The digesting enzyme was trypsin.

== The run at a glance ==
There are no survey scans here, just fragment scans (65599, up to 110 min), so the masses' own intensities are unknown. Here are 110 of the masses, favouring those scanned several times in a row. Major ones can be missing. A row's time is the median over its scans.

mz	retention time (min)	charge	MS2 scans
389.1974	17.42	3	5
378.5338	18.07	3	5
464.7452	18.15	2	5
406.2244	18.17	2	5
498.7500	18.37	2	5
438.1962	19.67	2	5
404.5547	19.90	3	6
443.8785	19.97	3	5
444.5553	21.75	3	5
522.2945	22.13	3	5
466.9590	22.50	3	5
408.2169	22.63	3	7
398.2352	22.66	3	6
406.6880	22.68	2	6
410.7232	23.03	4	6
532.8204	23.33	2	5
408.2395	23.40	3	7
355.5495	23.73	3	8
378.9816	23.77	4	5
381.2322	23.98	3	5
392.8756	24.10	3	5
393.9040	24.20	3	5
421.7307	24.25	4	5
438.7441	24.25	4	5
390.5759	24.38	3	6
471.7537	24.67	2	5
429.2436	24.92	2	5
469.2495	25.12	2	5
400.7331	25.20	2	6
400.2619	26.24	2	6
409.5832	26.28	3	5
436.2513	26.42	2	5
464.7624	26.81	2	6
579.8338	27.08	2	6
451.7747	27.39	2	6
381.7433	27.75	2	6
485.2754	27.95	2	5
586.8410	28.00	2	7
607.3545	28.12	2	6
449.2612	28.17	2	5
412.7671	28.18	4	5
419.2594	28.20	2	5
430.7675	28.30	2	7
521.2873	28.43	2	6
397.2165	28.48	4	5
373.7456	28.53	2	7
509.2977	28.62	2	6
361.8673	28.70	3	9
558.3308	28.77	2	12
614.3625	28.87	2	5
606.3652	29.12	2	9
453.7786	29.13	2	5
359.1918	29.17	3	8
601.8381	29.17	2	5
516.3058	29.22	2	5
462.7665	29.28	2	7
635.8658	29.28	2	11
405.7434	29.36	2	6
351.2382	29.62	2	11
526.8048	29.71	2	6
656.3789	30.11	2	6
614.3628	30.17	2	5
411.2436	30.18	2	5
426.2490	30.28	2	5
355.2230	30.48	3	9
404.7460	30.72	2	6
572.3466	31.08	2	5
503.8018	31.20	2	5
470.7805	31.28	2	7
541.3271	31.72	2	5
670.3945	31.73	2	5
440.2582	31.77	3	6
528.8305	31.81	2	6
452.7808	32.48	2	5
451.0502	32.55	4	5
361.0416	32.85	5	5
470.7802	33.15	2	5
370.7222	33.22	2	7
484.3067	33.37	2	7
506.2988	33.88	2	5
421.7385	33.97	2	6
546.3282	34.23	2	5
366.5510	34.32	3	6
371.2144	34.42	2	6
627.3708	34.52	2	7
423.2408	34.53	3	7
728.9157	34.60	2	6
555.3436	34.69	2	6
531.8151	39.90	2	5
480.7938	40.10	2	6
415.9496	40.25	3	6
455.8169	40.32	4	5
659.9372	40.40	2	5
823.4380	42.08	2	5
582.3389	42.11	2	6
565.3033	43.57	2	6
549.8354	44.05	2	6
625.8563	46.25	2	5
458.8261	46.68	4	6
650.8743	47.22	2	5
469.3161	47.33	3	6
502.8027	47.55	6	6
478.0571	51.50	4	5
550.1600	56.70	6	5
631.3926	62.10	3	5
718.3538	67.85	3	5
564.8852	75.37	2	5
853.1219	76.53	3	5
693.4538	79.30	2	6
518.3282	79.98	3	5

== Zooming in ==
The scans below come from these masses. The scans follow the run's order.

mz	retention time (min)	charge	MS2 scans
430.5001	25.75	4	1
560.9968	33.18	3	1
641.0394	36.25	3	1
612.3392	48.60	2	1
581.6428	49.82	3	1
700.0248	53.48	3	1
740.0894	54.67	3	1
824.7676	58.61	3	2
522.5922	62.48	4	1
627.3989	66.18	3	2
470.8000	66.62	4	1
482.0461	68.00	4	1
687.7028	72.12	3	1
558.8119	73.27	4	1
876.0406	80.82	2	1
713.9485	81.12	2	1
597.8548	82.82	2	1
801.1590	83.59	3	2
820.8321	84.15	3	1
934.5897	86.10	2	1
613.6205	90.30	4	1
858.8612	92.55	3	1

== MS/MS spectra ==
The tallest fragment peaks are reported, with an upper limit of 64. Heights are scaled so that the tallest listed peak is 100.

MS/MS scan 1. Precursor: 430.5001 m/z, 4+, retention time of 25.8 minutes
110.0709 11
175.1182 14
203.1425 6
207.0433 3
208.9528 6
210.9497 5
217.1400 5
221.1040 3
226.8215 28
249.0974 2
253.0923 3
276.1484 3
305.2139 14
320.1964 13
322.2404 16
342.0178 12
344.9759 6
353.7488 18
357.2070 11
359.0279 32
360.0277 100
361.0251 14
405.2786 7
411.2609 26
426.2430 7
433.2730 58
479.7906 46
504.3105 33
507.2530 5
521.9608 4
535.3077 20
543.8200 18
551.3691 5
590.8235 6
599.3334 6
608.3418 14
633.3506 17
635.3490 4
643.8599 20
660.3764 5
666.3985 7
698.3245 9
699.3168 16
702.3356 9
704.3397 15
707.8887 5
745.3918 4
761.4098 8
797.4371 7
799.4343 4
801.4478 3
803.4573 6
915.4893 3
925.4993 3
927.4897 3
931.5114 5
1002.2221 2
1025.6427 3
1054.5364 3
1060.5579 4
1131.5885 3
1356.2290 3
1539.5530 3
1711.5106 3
Interpreted peaks: 175.12: y1+ +R | 203.14: y2+++ +K[+304.2071] | 353.75: y3++ +V | 411.26: y4++ +D | 479.79: y5++ +H | 320.20: y5+++ | 543.82: y6++ +Q | 608.34: y7++ +E | 643.86: y8++ +A | 433.27: b1+ +[+304.2071]-Q | 504.31: b2+ +A | 633.35: b3+ +E | 761.41: b4+ +Q | 507.25: b6++ +HD | 535.31: y6-NH3++ | 599.33: y7-H2O++ | 635.35: y8-NH3++ | 405.28: a1+ | 426.24: parent-NH3++++ | 253.09: int. HD | 110.07: immonium H | 305.21: cleaved tag
Best candidate: [+304.2071]-QAEQHDVK[+304.2071]R
Match confidence: confident

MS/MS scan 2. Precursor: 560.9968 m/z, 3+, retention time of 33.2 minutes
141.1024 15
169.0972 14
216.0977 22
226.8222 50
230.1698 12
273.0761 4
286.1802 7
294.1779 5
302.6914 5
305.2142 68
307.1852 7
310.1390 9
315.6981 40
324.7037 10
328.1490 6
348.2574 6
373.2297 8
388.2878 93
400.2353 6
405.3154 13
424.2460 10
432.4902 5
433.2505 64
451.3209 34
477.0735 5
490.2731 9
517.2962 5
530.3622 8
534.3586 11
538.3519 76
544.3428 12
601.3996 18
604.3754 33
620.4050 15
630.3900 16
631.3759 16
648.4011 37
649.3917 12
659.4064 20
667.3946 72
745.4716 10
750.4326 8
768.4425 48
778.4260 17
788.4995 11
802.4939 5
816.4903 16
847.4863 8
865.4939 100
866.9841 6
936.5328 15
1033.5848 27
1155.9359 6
Interpreted peaks: 451.32: y1+ +K[+304.2071] | 538.35: y2+ +S | 667.39: y3+ +E | 768.44: y4+ +T | 865.49: y5+ +P | 433.25: y5++ | 936.53: y6+ +A | 1033.58: y7+ +P | 517.30: y7++ | 216.10: b2+ +NT | 648.40: b3+ +K[+304.2071] | 324.70: b3++ | 373.23: b4++ +P | 816.49: b5+ +A | 750.43: y4-H2O+ | 847.49: y5-H2O+ | 424.25: y5-H2O++ | 630.39: b3-H2O+ | 631.38: b3-NH3+ | 315.70: b3-H2O++ | 400.24: b5-NH3++ | 620.41: a3+ | 788.50: a5+ | 141.10: int. PA-CO | 169.10: int. PA | 310.14: int. PTE-H2O | 328.15: int. PTE | 530.36: int. K[+304.2071]P | 534.36: int. TK[+304.2071] | 601.40: int. K[+304.2071]PA | 305.21: cleaved tag
Best candidate: NTK[+304.2071]PAPTESK[+304.2071]
Match confidence: confident

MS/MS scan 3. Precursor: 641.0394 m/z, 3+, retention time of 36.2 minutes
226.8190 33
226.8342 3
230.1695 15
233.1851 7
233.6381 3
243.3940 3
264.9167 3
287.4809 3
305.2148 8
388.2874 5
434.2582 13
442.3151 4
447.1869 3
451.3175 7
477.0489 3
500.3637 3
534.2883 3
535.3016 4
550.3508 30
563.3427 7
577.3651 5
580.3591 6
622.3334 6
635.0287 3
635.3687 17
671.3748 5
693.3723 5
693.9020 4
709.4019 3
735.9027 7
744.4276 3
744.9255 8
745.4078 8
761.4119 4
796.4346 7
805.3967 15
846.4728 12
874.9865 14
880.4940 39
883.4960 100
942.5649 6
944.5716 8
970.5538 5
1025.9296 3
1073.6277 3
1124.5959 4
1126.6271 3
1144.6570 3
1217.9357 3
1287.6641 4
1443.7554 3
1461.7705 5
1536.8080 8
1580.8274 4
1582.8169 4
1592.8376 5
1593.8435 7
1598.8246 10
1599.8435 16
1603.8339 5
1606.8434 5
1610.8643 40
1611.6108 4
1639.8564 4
Interpreted peaks: 451.32: y1+ +K[+304.2071] | 580.36: y2+ +E | 709.40: y3+ +E | 796.43: y4+ +S | 693.90: y7++ +SAK[+304.2071] | 744.43: y8++ +T | 434.26: b1+ +[+304.2071]-E | 535.30: b2+ +T | 622.33: b3+ +S | 693.37: b4+ +A | 563.34: b5++ +K[+304.2071] | 671.37: b7++ +SE | 735.90: b8++ +E | 635.03: parent-H2O+++ | 305.21: cleaved tag
Best candidate: [+304.2071]-ETSAK[+304.2071]SEEK[+304.2071]
Match confidence: confident

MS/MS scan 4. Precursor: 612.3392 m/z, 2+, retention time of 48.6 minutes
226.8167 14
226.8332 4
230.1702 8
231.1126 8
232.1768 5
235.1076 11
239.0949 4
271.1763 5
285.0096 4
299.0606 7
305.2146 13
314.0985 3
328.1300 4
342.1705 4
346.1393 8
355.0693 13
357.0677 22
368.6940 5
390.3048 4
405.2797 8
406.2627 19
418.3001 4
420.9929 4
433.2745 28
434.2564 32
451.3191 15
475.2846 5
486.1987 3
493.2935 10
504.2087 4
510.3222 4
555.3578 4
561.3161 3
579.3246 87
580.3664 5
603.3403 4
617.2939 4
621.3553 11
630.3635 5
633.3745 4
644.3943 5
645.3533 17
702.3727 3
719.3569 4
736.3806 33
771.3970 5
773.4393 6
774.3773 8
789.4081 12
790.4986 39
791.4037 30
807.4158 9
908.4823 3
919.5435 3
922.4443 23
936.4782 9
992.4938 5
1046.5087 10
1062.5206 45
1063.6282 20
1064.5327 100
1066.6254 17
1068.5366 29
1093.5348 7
Interpreted peaks: 579.32: y5+ | 791.40: y7+ +PD | 433.27: b1+ +[+304.2071]-Q | 645.35: b3+ +PD | 702.37: b4+ +G | 789.41: b5+ +S | 936.48: b6+ +F | 271.18: y2-NH3+ | 561.32: y5-H2O+ | 774.38: y7-NH3+ | 771.40: b5-H2O+ | 405.28: a1+ | 908.48: a6+ | 603.34: parent-H2O++ | 504.21: int. PDGSF | 617.29: int. PDGSFI | 305.21: cleaved tag
Best candidate: [+304.2071]-QPDGSFIR
Match confidence: likely

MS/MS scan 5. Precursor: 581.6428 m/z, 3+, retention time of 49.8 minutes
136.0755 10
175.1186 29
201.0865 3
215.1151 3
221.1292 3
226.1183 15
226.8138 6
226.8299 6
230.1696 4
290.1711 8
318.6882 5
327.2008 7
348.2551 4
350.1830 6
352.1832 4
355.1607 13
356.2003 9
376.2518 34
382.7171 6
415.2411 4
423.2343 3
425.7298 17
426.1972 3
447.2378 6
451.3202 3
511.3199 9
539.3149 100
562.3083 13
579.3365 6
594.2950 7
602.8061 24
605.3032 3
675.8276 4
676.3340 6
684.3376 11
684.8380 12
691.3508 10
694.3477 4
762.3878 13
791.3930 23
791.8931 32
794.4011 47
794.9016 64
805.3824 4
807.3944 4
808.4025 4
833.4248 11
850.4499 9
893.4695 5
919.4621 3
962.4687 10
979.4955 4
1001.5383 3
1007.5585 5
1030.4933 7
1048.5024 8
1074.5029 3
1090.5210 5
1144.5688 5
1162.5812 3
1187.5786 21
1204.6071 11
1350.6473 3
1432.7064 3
Interpreted peaks: 175.12: y1+ +R | 579.34: y4+ +FTR | 290.17: y4++ | 850.45: y7+ +AAE | 425.73: y7++ | 979.50: y8+ +E | 1204.61: y10+ +PQ | 602.81: y10++ | 684.34: y11++ +Y | 376.25: b1+ +[+304.2071]-A | 539.31: b2+ +Y | 893.47: b5+ +PQE | 415.24: y3-NH3+ | 562.31: y4-NH3+ | 691.35: y5-NH3+ | 762.39: y6-NH3+ | 833.42: y7-NH3+ | 962.47: y8-NH3+ | 1090.52: y9-NH3+ | 1187.58: y10-NH3+ | 594.30: y10-NH3++ | 1350.65: y11-NH3+ | 675.83: y11-NH3++ | 348.26: a1+ | 511.32: a2+ | 201.09: int. EA | 226.12: int. PQ | 355.16: int. PQE | 426.20: int. PQEA | 136.08: immonium Y | 676.33: y11-NH3++ isotope | 684.84: y11++ isotope
Best candidate: [+304.2071]-AYPQEAAEFTRR
Match confidence: confident

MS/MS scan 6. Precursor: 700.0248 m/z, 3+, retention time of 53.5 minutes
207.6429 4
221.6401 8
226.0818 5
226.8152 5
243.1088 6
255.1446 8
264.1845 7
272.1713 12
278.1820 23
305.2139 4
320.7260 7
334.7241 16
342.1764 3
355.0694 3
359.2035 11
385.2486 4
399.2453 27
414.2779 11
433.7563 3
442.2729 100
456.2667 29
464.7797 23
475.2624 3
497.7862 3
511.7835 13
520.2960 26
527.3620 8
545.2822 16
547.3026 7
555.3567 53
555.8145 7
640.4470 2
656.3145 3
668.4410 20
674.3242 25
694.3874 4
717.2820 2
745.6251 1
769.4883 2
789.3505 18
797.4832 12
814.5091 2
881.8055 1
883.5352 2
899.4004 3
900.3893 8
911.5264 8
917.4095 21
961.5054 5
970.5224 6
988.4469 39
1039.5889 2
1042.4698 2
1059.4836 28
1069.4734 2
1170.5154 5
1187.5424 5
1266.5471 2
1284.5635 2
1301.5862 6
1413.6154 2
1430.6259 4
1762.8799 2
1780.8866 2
Interpreted peaks: 272.17: y2+ +PR | 359.20: y3+ +S | 545.28: y4+ +W | 674.32: y5+ +E | 789.35: y6+ +D | 917.41: y7+ +Q | 988.45: y8+ +A | 1059.48: y9+ +A | 1187.54: y10+ +Q | 1301.59: y11+ +N | 1430.63: y12+ +E | 442.27: b1+ +[+304.2071]-H | 221.64: b1++ | 555.36: b2+ +I | 278.18: b2++ | 668.44: b3+ +L | 334.72: b3++ | 797.48: b4+ +E | 399.25: b4++ | 911.53: b5+ +N | 456.27: b5++ | 1039.59: b6+ +Q | 520.30: b6++ | 555.81: b7++ +A | 255.14: y2-NH3+ | 342.18: y3-NH3+ | 656.31: y5-H2O+ | 899.40: y7-H2O+ | 900.39: y7-NH3+ | 1170.52: y10-NH3+ | 1284.56: y11-NH3+ | 511.78: b6-NH3++ | 547.30: b7-NH3++ | 414.28: a1+ | 527.36: a2+ | 640.45: a3+ | 769.49: a4+ | 883.54: a5+ | 243.11: int. NQ | 305.21: cleaved tag
Best candidate: [+304.2071]-HILENQAAQDEWSPR
Match confidence: confident

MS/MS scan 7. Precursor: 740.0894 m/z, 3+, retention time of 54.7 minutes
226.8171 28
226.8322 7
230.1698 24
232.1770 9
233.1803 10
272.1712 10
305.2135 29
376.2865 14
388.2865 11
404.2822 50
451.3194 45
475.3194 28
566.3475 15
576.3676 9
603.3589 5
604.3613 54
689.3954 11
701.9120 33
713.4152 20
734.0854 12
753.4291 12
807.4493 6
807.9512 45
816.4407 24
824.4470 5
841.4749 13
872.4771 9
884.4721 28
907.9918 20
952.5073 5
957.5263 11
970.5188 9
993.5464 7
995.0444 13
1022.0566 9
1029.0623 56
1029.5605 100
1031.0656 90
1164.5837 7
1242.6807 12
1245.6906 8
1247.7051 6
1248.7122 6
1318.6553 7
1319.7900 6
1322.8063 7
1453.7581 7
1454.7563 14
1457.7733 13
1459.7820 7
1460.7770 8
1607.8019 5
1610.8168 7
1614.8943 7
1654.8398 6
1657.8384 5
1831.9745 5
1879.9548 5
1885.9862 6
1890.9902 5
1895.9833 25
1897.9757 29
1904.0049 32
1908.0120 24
Interpreted peaks: 451.32: y1+ +K[+304.2071] | 566.35: y2+ +D | 713.42: y3+ +F | 841.47: y4+ +Q | 970.52: y5+ +E | 701.91: y6++ +K[+304.2071] | 1614.89: y8+ +PD | 807.95: y8++ | 872.48: y9++ +E | 907.99: y10++ +A | 404.28: b1+ +[+304.2071]-V | 475.32: b2+ +A | 604.36: b3+ +E | 816.44: b5+ +PD | 689.40: b7++ +K[+304.2071]E | 753.43: b8++ +Q | 884.47: b10++ +FD | 824.45: y4-NH3+ | 952.51: y5-H2O+ | 376.29: a1+ | 576.37: a3+ | 734.09: parent-H2O+++ | 305.21: cleaved tag
Best candidate: [+304.2071]-VAEPDK[+304.2071]EQFDK[+304.2071]
Match confidence: confident

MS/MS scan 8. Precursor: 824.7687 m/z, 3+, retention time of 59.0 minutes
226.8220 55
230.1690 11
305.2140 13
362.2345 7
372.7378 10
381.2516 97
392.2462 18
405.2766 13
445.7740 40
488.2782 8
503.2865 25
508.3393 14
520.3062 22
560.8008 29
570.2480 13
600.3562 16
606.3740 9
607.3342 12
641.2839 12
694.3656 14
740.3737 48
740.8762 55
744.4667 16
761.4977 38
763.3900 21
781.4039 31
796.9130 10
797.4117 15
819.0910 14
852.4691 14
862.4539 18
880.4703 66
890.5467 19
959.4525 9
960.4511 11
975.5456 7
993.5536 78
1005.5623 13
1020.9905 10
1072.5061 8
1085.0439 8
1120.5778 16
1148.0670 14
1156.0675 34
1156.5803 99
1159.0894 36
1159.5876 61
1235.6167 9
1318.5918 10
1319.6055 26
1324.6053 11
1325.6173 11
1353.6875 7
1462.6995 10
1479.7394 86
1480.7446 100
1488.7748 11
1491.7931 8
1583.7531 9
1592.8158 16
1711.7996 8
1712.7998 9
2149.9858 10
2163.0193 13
Interpreted peaks: 508.34: y2+ +GK[+304.2071] | 761.50: y4+ +PR | 381.25: y4++ | 890.55: y5+ +E | 445.77: y5++ | 1005.56: y6+ +D | 503.29: y6++ | 1120.58: y7+ +D | 560.80: y7++ | 1235.62: y8+ +D | 1479.74: y10+ +PF | 740.37: y10++ | 1592.82: y11+ +I | 796.91: y11++ | 392.25: b1+ +[+304.2071]-S | 520.31: b2+ +Q | 607.33: b3+ +S | 694.37: b4+ +S | 781.40: b5+ +S | 880.47: b6+ +V | 993.55: b7+ +I | 1711.80: b13+ | 744.47: y4-NH3+ | 372.74: y4-NH3++ | 1462.70: y10-NH3+ | 763.39: b5-H2O+ | 862.45: b6-H2O+ | 975.55: b7-H2O+ | 852.47: a6+ | 819.09: parent-NH3+++ | 305.21: cleaved tag | 740.88: y10++ isotope | 797.41: y11++ isotope | 1480.74: y10+ isotope | 1712.80: b13+ isotope
Best candidate: [+304.2071]-SQSSSVIPFDDDEPRGK[+304.2071]
Match confidence: confident

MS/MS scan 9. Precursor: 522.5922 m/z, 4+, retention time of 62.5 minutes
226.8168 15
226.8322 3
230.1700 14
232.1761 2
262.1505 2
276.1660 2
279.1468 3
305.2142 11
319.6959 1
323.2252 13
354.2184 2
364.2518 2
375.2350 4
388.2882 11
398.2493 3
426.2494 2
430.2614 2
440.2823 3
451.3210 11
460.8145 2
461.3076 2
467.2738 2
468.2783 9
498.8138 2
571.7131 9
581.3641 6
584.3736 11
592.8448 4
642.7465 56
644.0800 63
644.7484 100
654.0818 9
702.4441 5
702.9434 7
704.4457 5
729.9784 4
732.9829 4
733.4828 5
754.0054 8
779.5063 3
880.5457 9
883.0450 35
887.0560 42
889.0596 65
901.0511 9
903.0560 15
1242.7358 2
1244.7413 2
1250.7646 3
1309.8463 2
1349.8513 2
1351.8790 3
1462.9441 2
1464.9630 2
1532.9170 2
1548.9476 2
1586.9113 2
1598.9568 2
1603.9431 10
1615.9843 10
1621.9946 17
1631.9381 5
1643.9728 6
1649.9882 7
Interpreted peaks: 262.15: y2+ +SR | 375.24: y3+ +L | 460.81: y5++ +LK[+304.2071] | 754.01: y8++ +GPK[+304.2071] | 468.28: b1+ +[+304.2071]-Y | 581.36: b2+ +L | 584.37: b5++ +GPK[+304.2071] | 571.71: b7+++ +LK[+304.2071] | 440.28: a1+ | 305.21: cleaved tag
Best candidate: [+304.2071]-YLGPK[+304.2071]LK[+304.2071]LSR
Match confidence: possible

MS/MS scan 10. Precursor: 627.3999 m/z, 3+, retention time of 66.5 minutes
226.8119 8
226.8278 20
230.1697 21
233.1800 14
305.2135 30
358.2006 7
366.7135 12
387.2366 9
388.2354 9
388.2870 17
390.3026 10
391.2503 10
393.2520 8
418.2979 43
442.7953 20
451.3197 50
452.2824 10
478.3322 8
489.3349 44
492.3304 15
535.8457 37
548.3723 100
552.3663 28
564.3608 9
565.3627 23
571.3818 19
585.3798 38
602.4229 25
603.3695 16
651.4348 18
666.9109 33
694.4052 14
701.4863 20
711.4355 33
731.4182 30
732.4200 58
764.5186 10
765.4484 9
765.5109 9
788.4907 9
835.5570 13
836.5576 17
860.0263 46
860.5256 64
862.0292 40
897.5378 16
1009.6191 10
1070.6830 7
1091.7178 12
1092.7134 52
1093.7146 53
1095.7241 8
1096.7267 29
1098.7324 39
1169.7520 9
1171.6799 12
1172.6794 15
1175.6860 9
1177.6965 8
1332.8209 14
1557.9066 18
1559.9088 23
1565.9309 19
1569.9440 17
Interpreted peaks: 451.32: y1+ +K[+304.2071] | 548.37: y2+ +P | 711.44: y3+ +Y | 897.54: y5+ +SV | 452.28: b1+ +[+304.2071]-F | 442.80: b2++ +K[+304.2071] | 492.33: b3++ +V | 1070.68: b4+ +S | 535.85: b4++ | 1169.75: b5+ +V | 585.38: b5++ | 1332.82: b6+ +Y | 666.91: b6++ | 694.41: y3-NH3+ | 305.21: cleaved tag
Best candidate: [+304.2071]-FK[+304.2071]VSVYPK[+304.2071]
Match confidence: confident

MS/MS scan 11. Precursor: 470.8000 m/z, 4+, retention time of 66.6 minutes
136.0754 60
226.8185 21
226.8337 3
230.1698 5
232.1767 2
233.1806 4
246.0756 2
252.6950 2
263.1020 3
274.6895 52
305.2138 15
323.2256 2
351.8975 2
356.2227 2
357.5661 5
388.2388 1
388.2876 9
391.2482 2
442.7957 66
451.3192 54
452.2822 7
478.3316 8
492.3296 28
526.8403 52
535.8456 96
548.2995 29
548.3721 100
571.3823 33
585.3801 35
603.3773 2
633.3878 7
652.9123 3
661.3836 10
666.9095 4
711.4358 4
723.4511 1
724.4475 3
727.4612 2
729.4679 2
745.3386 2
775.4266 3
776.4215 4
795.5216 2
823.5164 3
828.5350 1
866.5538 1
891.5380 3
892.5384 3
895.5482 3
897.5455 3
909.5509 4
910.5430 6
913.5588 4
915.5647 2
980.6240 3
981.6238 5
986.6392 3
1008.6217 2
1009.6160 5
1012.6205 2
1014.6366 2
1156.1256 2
The same neutral mass as scan 10, at another charge and at about the same time. Recurring here: that scan's b2++, b3++, b4++, b5++, b6++, y1+, y2+ and y3+.
Interpreted peaks: 451.32: y1+ +K[+304.2071] | 548.37: y2+ +P | 274.69: y2++ | 711.44: y3+ +Y | 356.22: y3++ | 452.28: b1+ +[+304.2071]-F | 442.80: b2++ +K[+304.2071] | 492.33: b3++ +V | 535.85: b4++ +S | 585.38: b5++ +V | 666.91: b6++ +Y | 526.84: b4-H2O++ | 136.08: immonium Y | 305.21: cleaved tag
Best candidate: [+304.2071]-FK[+304.2071]VSVYPK[+304.2071]
Match confidence: confident

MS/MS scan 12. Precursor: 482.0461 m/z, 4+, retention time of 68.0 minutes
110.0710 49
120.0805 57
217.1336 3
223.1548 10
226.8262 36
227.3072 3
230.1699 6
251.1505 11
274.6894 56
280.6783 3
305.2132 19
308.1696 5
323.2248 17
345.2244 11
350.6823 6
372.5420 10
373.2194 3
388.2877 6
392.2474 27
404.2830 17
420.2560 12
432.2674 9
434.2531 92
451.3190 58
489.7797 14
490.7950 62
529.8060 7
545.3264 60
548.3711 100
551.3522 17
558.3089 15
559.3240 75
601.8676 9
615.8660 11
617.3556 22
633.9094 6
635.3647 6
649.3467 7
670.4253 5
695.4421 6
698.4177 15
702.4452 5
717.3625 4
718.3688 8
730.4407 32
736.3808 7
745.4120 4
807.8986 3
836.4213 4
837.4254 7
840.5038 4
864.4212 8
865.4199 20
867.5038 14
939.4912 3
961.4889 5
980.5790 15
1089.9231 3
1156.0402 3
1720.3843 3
Interpreted peaks: 451.32: y1+ +K[+304.2071] | 548.37: y2+ +P | 274.69: y2++ | 695.44: y3+ +F | 392.25: b1+ +[+304.2071]-S | 617.36: b4+ +PAG | 730.44: b5+ +L | 867.50: b6+ +H | 434.25: b6++ | 980.58: b7+ +L | 490.80: b7++ | 559.32: b8++ +H | 373.22: b8+++ | 615.87: b9++ +I | 702.45: a5+ | 223.15: int. LH-CO | 251.15: int. LH | 308.17: int. GLH | 110.07: immonium H | 120.08: immonium F | 305.21: cleaved tag
Best candidate: [+304.2071]-SPAGLHLHIFPK[+304.2071]
Match confidence: confident

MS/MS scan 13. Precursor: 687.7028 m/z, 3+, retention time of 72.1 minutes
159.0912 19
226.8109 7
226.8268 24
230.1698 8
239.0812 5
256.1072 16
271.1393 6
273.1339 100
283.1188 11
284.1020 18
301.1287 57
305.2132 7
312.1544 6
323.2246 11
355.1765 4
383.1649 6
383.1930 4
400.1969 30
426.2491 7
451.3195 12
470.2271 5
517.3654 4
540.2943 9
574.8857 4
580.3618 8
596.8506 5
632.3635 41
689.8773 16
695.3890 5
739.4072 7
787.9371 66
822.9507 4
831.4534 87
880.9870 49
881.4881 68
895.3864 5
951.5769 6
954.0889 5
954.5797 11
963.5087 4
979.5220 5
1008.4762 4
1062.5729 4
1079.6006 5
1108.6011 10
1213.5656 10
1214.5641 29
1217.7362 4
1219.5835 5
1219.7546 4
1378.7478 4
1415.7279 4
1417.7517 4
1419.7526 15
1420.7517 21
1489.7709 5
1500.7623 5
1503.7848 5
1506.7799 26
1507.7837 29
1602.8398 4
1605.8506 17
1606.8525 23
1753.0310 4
Interpreted peaks: 451.32: y1+ +K[+304.2071] | 580.36: y2+ +E | 695.39: y3+ +D | 426.25: y4++ +R | 1079.60: y6+ +VE | 596.85: y7++ +I | 632.36: y8++ +A | 1378.75: y9+ +D | 689.88: y9++ | 739.41: y10++ +V | 787.94: y11++ +P | 831.45: y12++ +S | 880.99: y13++ +V | 301.13: b2+ +NW | 400.20: b3+ +V | 963.51: y5-NH3+ | 1062.57: y6-NH3+ | 283.12: b2-H2O+ | 284.10: b2-NH3+ | 273.13: a2+ | 312.15: int. PVD | 383.19: int. PVDA | 159.09: immonium W | 305.21: cleaved tag | 881.49: y13++ isotope
Best candidate: NWVSPVDAIVERDEK[+304.2071]
Match confidence: confident

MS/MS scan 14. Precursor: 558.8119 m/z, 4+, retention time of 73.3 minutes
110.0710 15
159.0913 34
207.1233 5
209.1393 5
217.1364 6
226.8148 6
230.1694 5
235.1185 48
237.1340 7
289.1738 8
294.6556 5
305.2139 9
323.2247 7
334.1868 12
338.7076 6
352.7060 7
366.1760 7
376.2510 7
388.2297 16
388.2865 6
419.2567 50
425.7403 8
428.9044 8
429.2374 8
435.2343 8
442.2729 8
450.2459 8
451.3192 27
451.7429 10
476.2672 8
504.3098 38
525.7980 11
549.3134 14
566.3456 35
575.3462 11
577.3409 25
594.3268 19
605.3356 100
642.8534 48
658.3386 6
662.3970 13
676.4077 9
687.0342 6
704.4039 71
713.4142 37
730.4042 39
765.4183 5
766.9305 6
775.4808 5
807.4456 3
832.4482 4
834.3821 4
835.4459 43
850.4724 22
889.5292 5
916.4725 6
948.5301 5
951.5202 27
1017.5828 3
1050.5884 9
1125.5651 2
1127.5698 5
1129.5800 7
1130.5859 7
Interpreted peaks: 451.32: y1+ +K[+304.2071] | 566.35: y2+ +D | 713.41: y3+ +F | 850.47: y4+ +H | 425.74: y4++ | 951.52: y5+ +T | 476.27: y5++ | 1050.59: y6+ +V | 525.80: y6++ | 594.33: y7++ +H | 642.85: y8++ +P | 428.90: y8+++ | 419.26: b1+ +[+304.2071]-N | 605.34: b2+ +W | 704.40: b3+ +V | 835.45: b4+ +M | 948.53: b5+ +I | 577.34: a2+ | 676.41: a3+ | 807.45: a4+ | 207.12: int. PH-CO | 209.14: int. HV-CO | 235.12: int. PH | 237.13: int. HV | 334.19: int. PHV | 435.23: int. PHVT | 110.07: immonium H | 159.09: immonium W | 305.21: cleaved tag | 429.24: y8+++ isotope
Best candidate: [+304.2071]-NWVMIPHVTHFDK[+304.2071]
Match confidence: confident
Likely interfering peptide: [+304.2071]-HFAQNLIVGFAR, 3+, precursor 559.66. Ions: 450.25: y4+ | 549.31: y5+ | 662.40: y6+ | 775.48: y7+ | 889.53: y8+ | 1017.58: y9+

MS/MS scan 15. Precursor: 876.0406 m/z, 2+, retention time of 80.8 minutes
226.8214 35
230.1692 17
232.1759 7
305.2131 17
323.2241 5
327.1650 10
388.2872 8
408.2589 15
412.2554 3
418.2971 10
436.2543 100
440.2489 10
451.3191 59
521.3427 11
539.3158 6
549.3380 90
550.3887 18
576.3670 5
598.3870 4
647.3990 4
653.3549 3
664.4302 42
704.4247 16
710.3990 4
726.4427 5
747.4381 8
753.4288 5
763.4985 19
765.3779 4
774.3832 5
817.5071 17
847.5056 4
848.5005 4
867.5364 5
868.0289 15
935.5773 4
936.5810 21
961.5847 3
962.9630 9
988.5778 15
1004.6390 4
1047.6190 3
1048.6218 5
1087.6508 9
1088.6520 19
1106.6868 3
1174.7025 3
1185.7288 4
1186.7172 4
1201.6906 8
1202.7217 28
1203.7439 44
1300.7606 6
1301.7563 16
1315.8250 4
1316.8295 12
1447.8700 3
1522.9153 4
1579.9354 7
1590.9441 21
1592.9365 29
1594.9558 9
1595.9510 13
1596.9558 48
Interpreted peaks: 451.32: y1+ +K[+304.2071] | 550.39: y2+ +V | 664.43: y3+ +N | 763.50: y4+ +V | 1004.64: y6+ +QL | 1315.83: y9+ +LPT | 436.25: b1+ +[+304.2071]-M | 549.34: b2+ +L | 747.44: b4+ +PT | 988.58: b6+ +QL | 1087.65: b7+ +V | 1201.69: b8+ +N | 1300.76: b9+ +V | 647.40: y3-NH3+ | 1088.65: y7-NH3+ | 408.26: a1+ | 521.34: a2+ | 327.17: int. PTQ | 440.25: int. LPTQ | 539.32: int. PTQLV | 305.21: cleaved tag
Best candidate: [+304.2071]-MLPTQLVNVK[+304.2071]
Match confidence: confident

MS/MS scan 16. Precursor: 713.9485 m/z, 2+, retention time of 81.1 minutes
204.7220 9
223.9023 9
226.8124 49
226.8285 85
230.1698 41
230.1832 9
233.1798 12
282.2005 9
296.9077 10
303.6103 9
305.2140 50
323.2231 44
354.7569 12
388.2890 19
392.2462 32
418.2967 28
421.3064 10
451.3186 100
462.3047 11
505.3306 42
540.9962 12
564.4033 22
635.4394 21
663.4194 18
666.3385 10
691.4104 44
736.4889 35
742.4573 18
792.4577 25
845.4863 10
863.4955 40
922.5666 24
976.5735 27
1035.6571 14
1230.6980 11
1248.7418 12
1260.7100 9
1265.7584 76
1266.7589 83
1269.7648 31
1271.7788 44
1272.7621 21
Interpreted peaks: 451.32: y1+ +K[+304.2071] | 564.40: y2+ +L | 635.44: y3+ +A | 736.49: y4+ +T | 922.57: y5+ +W | 1035.66: y6+ +L | 392.25: b1+ +[+304.2071]-S | 505.33: b2+ +L | 691.41: b3+ +W | 792.46: b4+ +T | 863.50: b5+ +A | 976.57: b6+ +L | 845.49: b5-H2O+ | 663.42: a3+ | 305.21: cleaved tag
Best candidate: [+304.2071]-SLWTALK[+304.2071]
Match confidence: confident

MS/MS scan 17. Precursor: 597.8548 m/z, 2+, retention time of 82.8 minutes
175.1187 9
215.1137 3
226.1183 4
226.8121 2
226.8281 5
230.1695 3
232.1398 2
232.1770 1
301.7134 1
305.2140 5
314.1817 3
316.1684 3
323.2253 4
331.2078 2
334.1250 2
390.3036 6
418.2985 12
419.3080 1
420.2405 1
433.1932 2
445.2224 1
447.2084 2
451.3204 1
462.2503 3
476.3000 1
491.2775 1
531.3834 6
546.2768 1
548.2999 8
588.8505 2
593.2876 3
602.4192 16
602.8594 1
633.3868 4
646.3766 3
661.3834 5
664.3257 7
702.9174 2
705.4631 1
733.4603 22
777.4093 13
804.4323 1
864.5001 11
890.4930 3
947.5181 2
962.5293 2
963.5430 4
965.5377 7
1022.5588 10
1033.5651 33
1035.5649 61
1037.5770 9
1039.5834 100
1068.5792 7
Interpreted peaks: 175.12: y1+ +R | 232.14: y2+ +G | 331.21: y3+ +V | 462.25: y4+ +M | 593.29: y5+ +M | 664.33: y6+ +A | 777.41: y7+ +I | 418.30: b1+ +[+304.2071]-I | 531.38: b2+ +I | 602.42: b3+ +A | 733.46: b4+ +M | 864.50: b5+ +M | 215.11: y2-NH3+ | 314.18: y3-NH3+ | 445.22: y4-NH3+ | 390.30: a1+ | 705.46: a4+ | 588.85: parent-H2O++ | 316.17: int. IAM | 334.13: int. AMM | 433.19: int. AMMV | 447.21: int. IAMM | 305.21: cleaved tag
Best candidate: [+304.2071]-IIAMMVGR
Match confidence: confident

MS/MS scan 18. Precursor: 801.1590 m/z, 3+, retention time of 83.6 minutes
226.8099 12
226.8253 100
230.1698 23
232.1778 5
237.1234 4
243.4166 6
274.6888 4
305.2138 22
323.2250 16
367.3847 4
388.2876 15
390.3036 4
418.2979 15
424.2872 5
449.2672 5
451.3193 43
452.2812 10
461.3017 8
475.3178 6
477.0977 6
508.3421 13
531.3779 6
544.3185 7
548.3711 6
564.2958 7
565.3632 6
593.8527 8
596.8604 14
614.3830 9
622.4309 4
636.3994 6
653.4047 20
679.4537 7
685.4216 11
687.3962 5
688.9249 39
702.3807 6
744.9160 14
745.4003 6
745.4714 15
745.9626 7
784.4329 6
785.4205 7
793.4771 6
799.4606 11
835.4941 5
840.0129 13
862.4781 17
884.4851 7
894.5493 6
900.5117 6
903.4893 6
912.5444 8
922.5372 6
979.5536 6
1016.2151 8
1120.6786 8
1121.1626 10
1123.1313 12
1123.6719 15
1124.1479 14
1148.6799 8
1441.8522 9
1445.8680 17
Interpreted peaks: 451.32: y1+ +K[+304.2071] | 614.38: y2+ +Y | 685.42: y3+ +A | 799.46: y4+ +N | 912.54: y5+ +I | 449.27: b2+ +[+304.2071]-GS | 564.30: b3+ +D | 596.86: b6++ +K[+304.2071]PV | 653.40: b7++ +L | 688.92: b8++ +A | 745.47: b9++ +I | 894.55: b12++ +INA | 305.21: cleaved tag
Best candidate: [+304.2071]-GSDK[+304.2071]PVLAIINAYK[+304.2071]
Match confidence: confident

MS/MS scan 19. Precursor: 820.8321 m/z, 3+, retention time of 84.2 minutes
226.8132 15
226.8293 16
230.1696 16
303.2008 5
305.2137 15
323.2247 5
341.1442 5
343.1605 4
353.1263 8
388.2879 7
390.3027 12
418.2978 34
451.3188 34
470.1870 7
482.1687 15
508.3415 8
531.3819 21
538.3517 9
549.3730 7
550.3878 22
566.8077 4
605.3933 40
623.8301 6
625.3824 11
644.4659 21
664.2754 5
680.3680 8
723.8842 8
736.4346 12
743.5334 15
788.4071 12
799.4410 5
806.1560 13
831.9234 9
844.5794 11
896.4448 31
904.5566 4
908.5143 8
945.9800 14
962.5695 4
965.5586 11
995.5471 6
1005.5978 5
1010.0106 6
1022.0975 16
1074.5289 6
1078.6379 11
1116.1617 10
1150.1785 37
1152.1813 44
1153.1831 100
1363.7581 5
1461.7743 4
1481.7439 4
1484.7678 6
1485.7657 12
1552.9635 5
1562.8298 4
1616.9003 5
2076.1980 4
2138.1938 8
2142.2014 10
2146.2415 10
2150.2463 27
Interpreted peaks: 451.32: y1+ +K[+304.2071] | 538.35: y2+ +S | 625.38: y3+ +S | 908.51: y5+ +PW | 995.55: y6+ +S | 1363.76: y10+ | 1616.90: y12+ +PR | 965.56: y15++ +LVT | 1022.10: y16++ +L | 418.30: b1+ +[+304.2071]-L | 531.38: b2+ +L | 644.47: b3+ +L | 743.53: b4+ +V | 844.58: b5+ +T | 549.37: b7++ +PR | 1552.96: b12+ | 390.30: a1+ | 305.21: cleaved tag
Best candidate: [+304.2071]-LLLVTPRPGTISPWSSK[+304.2071]
Match confidence: confident

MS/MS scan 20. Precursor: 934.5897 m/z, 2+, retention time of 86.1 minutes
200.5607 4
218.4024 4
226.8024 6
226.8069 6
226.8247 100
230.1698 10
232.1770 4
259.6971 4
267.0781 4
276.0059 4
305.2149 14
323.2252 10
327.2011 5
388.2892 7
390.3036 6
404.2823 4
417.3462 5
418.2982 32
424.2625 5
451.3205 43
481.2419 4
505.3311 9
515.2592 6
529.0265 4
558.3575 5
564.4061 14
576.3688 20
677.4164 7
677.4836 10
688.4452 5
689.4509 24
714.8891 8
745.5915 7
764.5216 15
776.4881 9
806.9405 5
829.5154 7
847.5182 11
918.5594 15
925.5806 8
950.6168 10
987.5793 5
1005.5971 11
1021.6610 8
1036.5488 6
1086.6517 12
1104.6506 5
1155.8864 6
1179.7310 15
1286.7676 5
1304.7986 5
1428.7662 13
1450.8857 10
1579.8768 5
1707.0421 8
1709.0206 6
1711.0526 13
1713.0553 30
Interpreted peaks: 451.32: y1+ +K[+304.2071] | 564.41: y2+ +L | 677.48: y3+ +L | 764.52: y4+ +S | 950.62: y6+ +SV | 1021.66: y7+ +A | 1179.73: y9+ +SA | 1450.89: y12+ +SAI | 418.30: b1+ +[+304.2071]-I | 505.33: b2+ +S | 576.37: b3+ +A | 689.45: b4+ +I | 776.49: b5+ +S | 847.52: b6+ +A | 918.56: b7+ +A | 1005.60: b8+ +S | 1104.65: b9+ +V | 558.36: b3-H2O+ | 829.52: b6-H2O+ | 987.58: b8-H2O+ | 1086.65: b9-H2O+ | 1286.77: b11-H2O+ | 390.30: a1+ | 925.58: parent-H2O++ | 305.21: cleaved tag
Best candidate: [+304.2071]-ISAISAASVSLLK[+304.2071]
Match confidence: confident

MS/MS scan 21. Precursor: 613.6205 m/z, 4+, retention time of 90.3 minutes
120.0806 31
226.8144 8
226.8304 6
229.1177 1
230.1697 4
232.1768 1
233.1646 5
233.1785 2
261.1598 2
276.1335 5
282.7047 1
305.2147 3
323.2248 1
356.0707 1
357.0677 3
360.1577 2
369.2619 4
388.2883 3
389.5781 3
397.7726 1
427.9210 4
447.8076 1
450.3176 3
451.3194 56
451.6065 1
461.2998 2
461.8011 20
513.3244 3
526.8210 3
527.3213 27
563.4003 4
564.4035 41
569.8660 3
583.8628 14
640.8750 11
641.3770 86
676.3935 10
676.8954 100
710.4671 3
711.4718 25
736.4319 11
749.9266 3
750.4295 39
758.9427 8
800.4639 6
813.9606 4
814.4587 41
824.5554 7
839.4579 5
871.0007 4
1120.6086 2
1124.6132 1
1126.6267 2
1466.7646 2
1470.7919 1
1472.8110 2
Interpreted peaks: 451.32: y1+ +K[+304.2071] | 564.40: y2+ +L | 282.70: y2++ | 711.47: y3+ +F | 824.56: y4+ +L | 369.26: b1++ +[+304.2071]-K[+304.2071] | 397.77: b2++ +G | 461.80: b3++ +Q | 527.32: b4++ +M | 583.86: b5++ +L | 641.38: b6++ +D | 676.90: b7++ +A | 750.43: b8++ +F | 814.46: b9++ +Q | 871.00: b10++ +L | 229.12: int. LD | 233.16: int. LF-CO | 261.16: int. LF | 276.13: int. FQ | 360.16: int. MLD | 120.08: immonium F | 305.21: cleaved tag
Best candidate: [+304.2071]-K[+304.2071]GQMLDAFQLFLK[+304.2071]
Match confidence: confident

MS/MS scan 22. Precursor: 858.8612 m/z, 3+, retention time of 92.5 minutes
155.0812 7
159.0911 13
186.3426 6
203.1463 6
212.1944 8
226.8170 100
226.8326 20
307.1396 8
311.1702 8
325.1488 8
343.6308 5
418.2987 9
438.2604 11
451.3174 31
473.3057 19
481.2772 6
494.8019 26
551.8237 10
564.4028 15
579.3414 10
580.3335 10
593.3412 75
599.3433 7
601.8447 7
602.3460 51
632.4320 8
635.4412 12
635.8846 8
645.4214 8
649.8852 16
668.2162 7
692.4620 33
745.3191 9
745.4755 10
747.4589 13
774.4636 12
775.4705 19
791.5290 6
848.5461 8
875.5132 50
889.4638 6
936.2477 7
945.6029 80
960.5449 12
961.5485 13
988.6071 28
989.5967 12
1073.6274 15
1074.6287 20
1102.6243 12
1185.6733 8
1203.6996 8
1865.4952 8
Interpreted peaks: 451.32: y1+ +K[+304.2071] | 564.40: y2+ +L | 635.44: y3+ +A | 692.46: y4+ +G | 791.53: y5+ +V | 848.55: y6+ +G | 945.60: y7+ +P | 473.31: y7++ | 418.30: b1+ +[+304.2071]-L | 632.43: b3+ +TL | 747.46: b4+ +D | 875.51: b5+ +Q | 988.61: b6+ +I | 1203.70: b8+ +NT | 1185.67: b8-H2O+ | 311.17: int. PGVG
Best candidate: [+304.2071]-LTLDQINTLVTLPGVGALK[+304.2071]
Match confidence: confident

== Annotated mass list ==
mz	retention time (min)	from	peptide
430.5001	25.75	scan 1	[+304.2071]-QAEQHDVK[+304.2071]R
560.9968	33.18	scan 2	NTK[+304.2071]PAPTESK[+304.2071]
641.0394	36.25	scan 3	[+304.2071]-ETSAK[+304.2071]SEEK[+304.2071]
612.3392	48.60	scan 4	[+304.2071]-QPDGSFIR (uncertain)
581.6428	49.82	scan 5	[+304.2071]-AYPQEAAEFTRR
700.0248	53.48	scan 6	[+304.2071]-HILENQAAQDEWSPR
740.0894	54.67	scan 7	[+304.2071]-VAEPDK[+304.2071]EQFDK[+304.2071]
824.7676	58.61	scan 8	[+304.2071]-SQSSSVIPFDDDEPRGK[+304.2071]
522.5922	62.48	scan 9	[+304.2071]-YLGPK[+304.2071]LK[+304.2071]LSR (uncertain)
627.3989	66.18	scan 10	[+304.2071]-FK[+304.2071]VSVYPK[+304.2071]
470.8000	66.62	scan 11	[+304.2071]-FK[+304.2071]VSVYPK[+304.2071]
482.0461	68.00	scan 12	[+304.2071]-SPAGLHLHIFPK[+304.2071]
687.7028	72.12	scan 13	NWVSPVDAIVERDEK[+304.2071]
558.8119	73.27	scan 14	[+304.2071]-NWVMIPHVTHFDK[+304.2071]
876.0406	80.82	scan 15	[+304.2071]-MLPTQLVNVK[+304.2071]
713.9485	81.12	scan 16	[+304.2071]-SLWTALK[+304.2071]
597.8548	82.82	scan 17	[+304.2071]-IIAMMVGR
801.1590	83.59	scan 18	[+304.2071]-GSDK[+304.2071]PVLAIINAYK[+304.2071]
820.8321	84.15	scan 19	[+304.2071]-LLLVTPRPGTISPWSSK[+304.2071]
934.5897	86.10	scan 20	[+304.2071]-ISAISAASVSLLK[+304.2071]
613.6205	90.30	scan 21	[+304.2071]-K[+304.2071]GQMLDAFQLFLK[+304.2071]
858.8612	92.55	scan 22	[+304.2071]-LTLDQINTLVTLPGVGALK[+304.2071]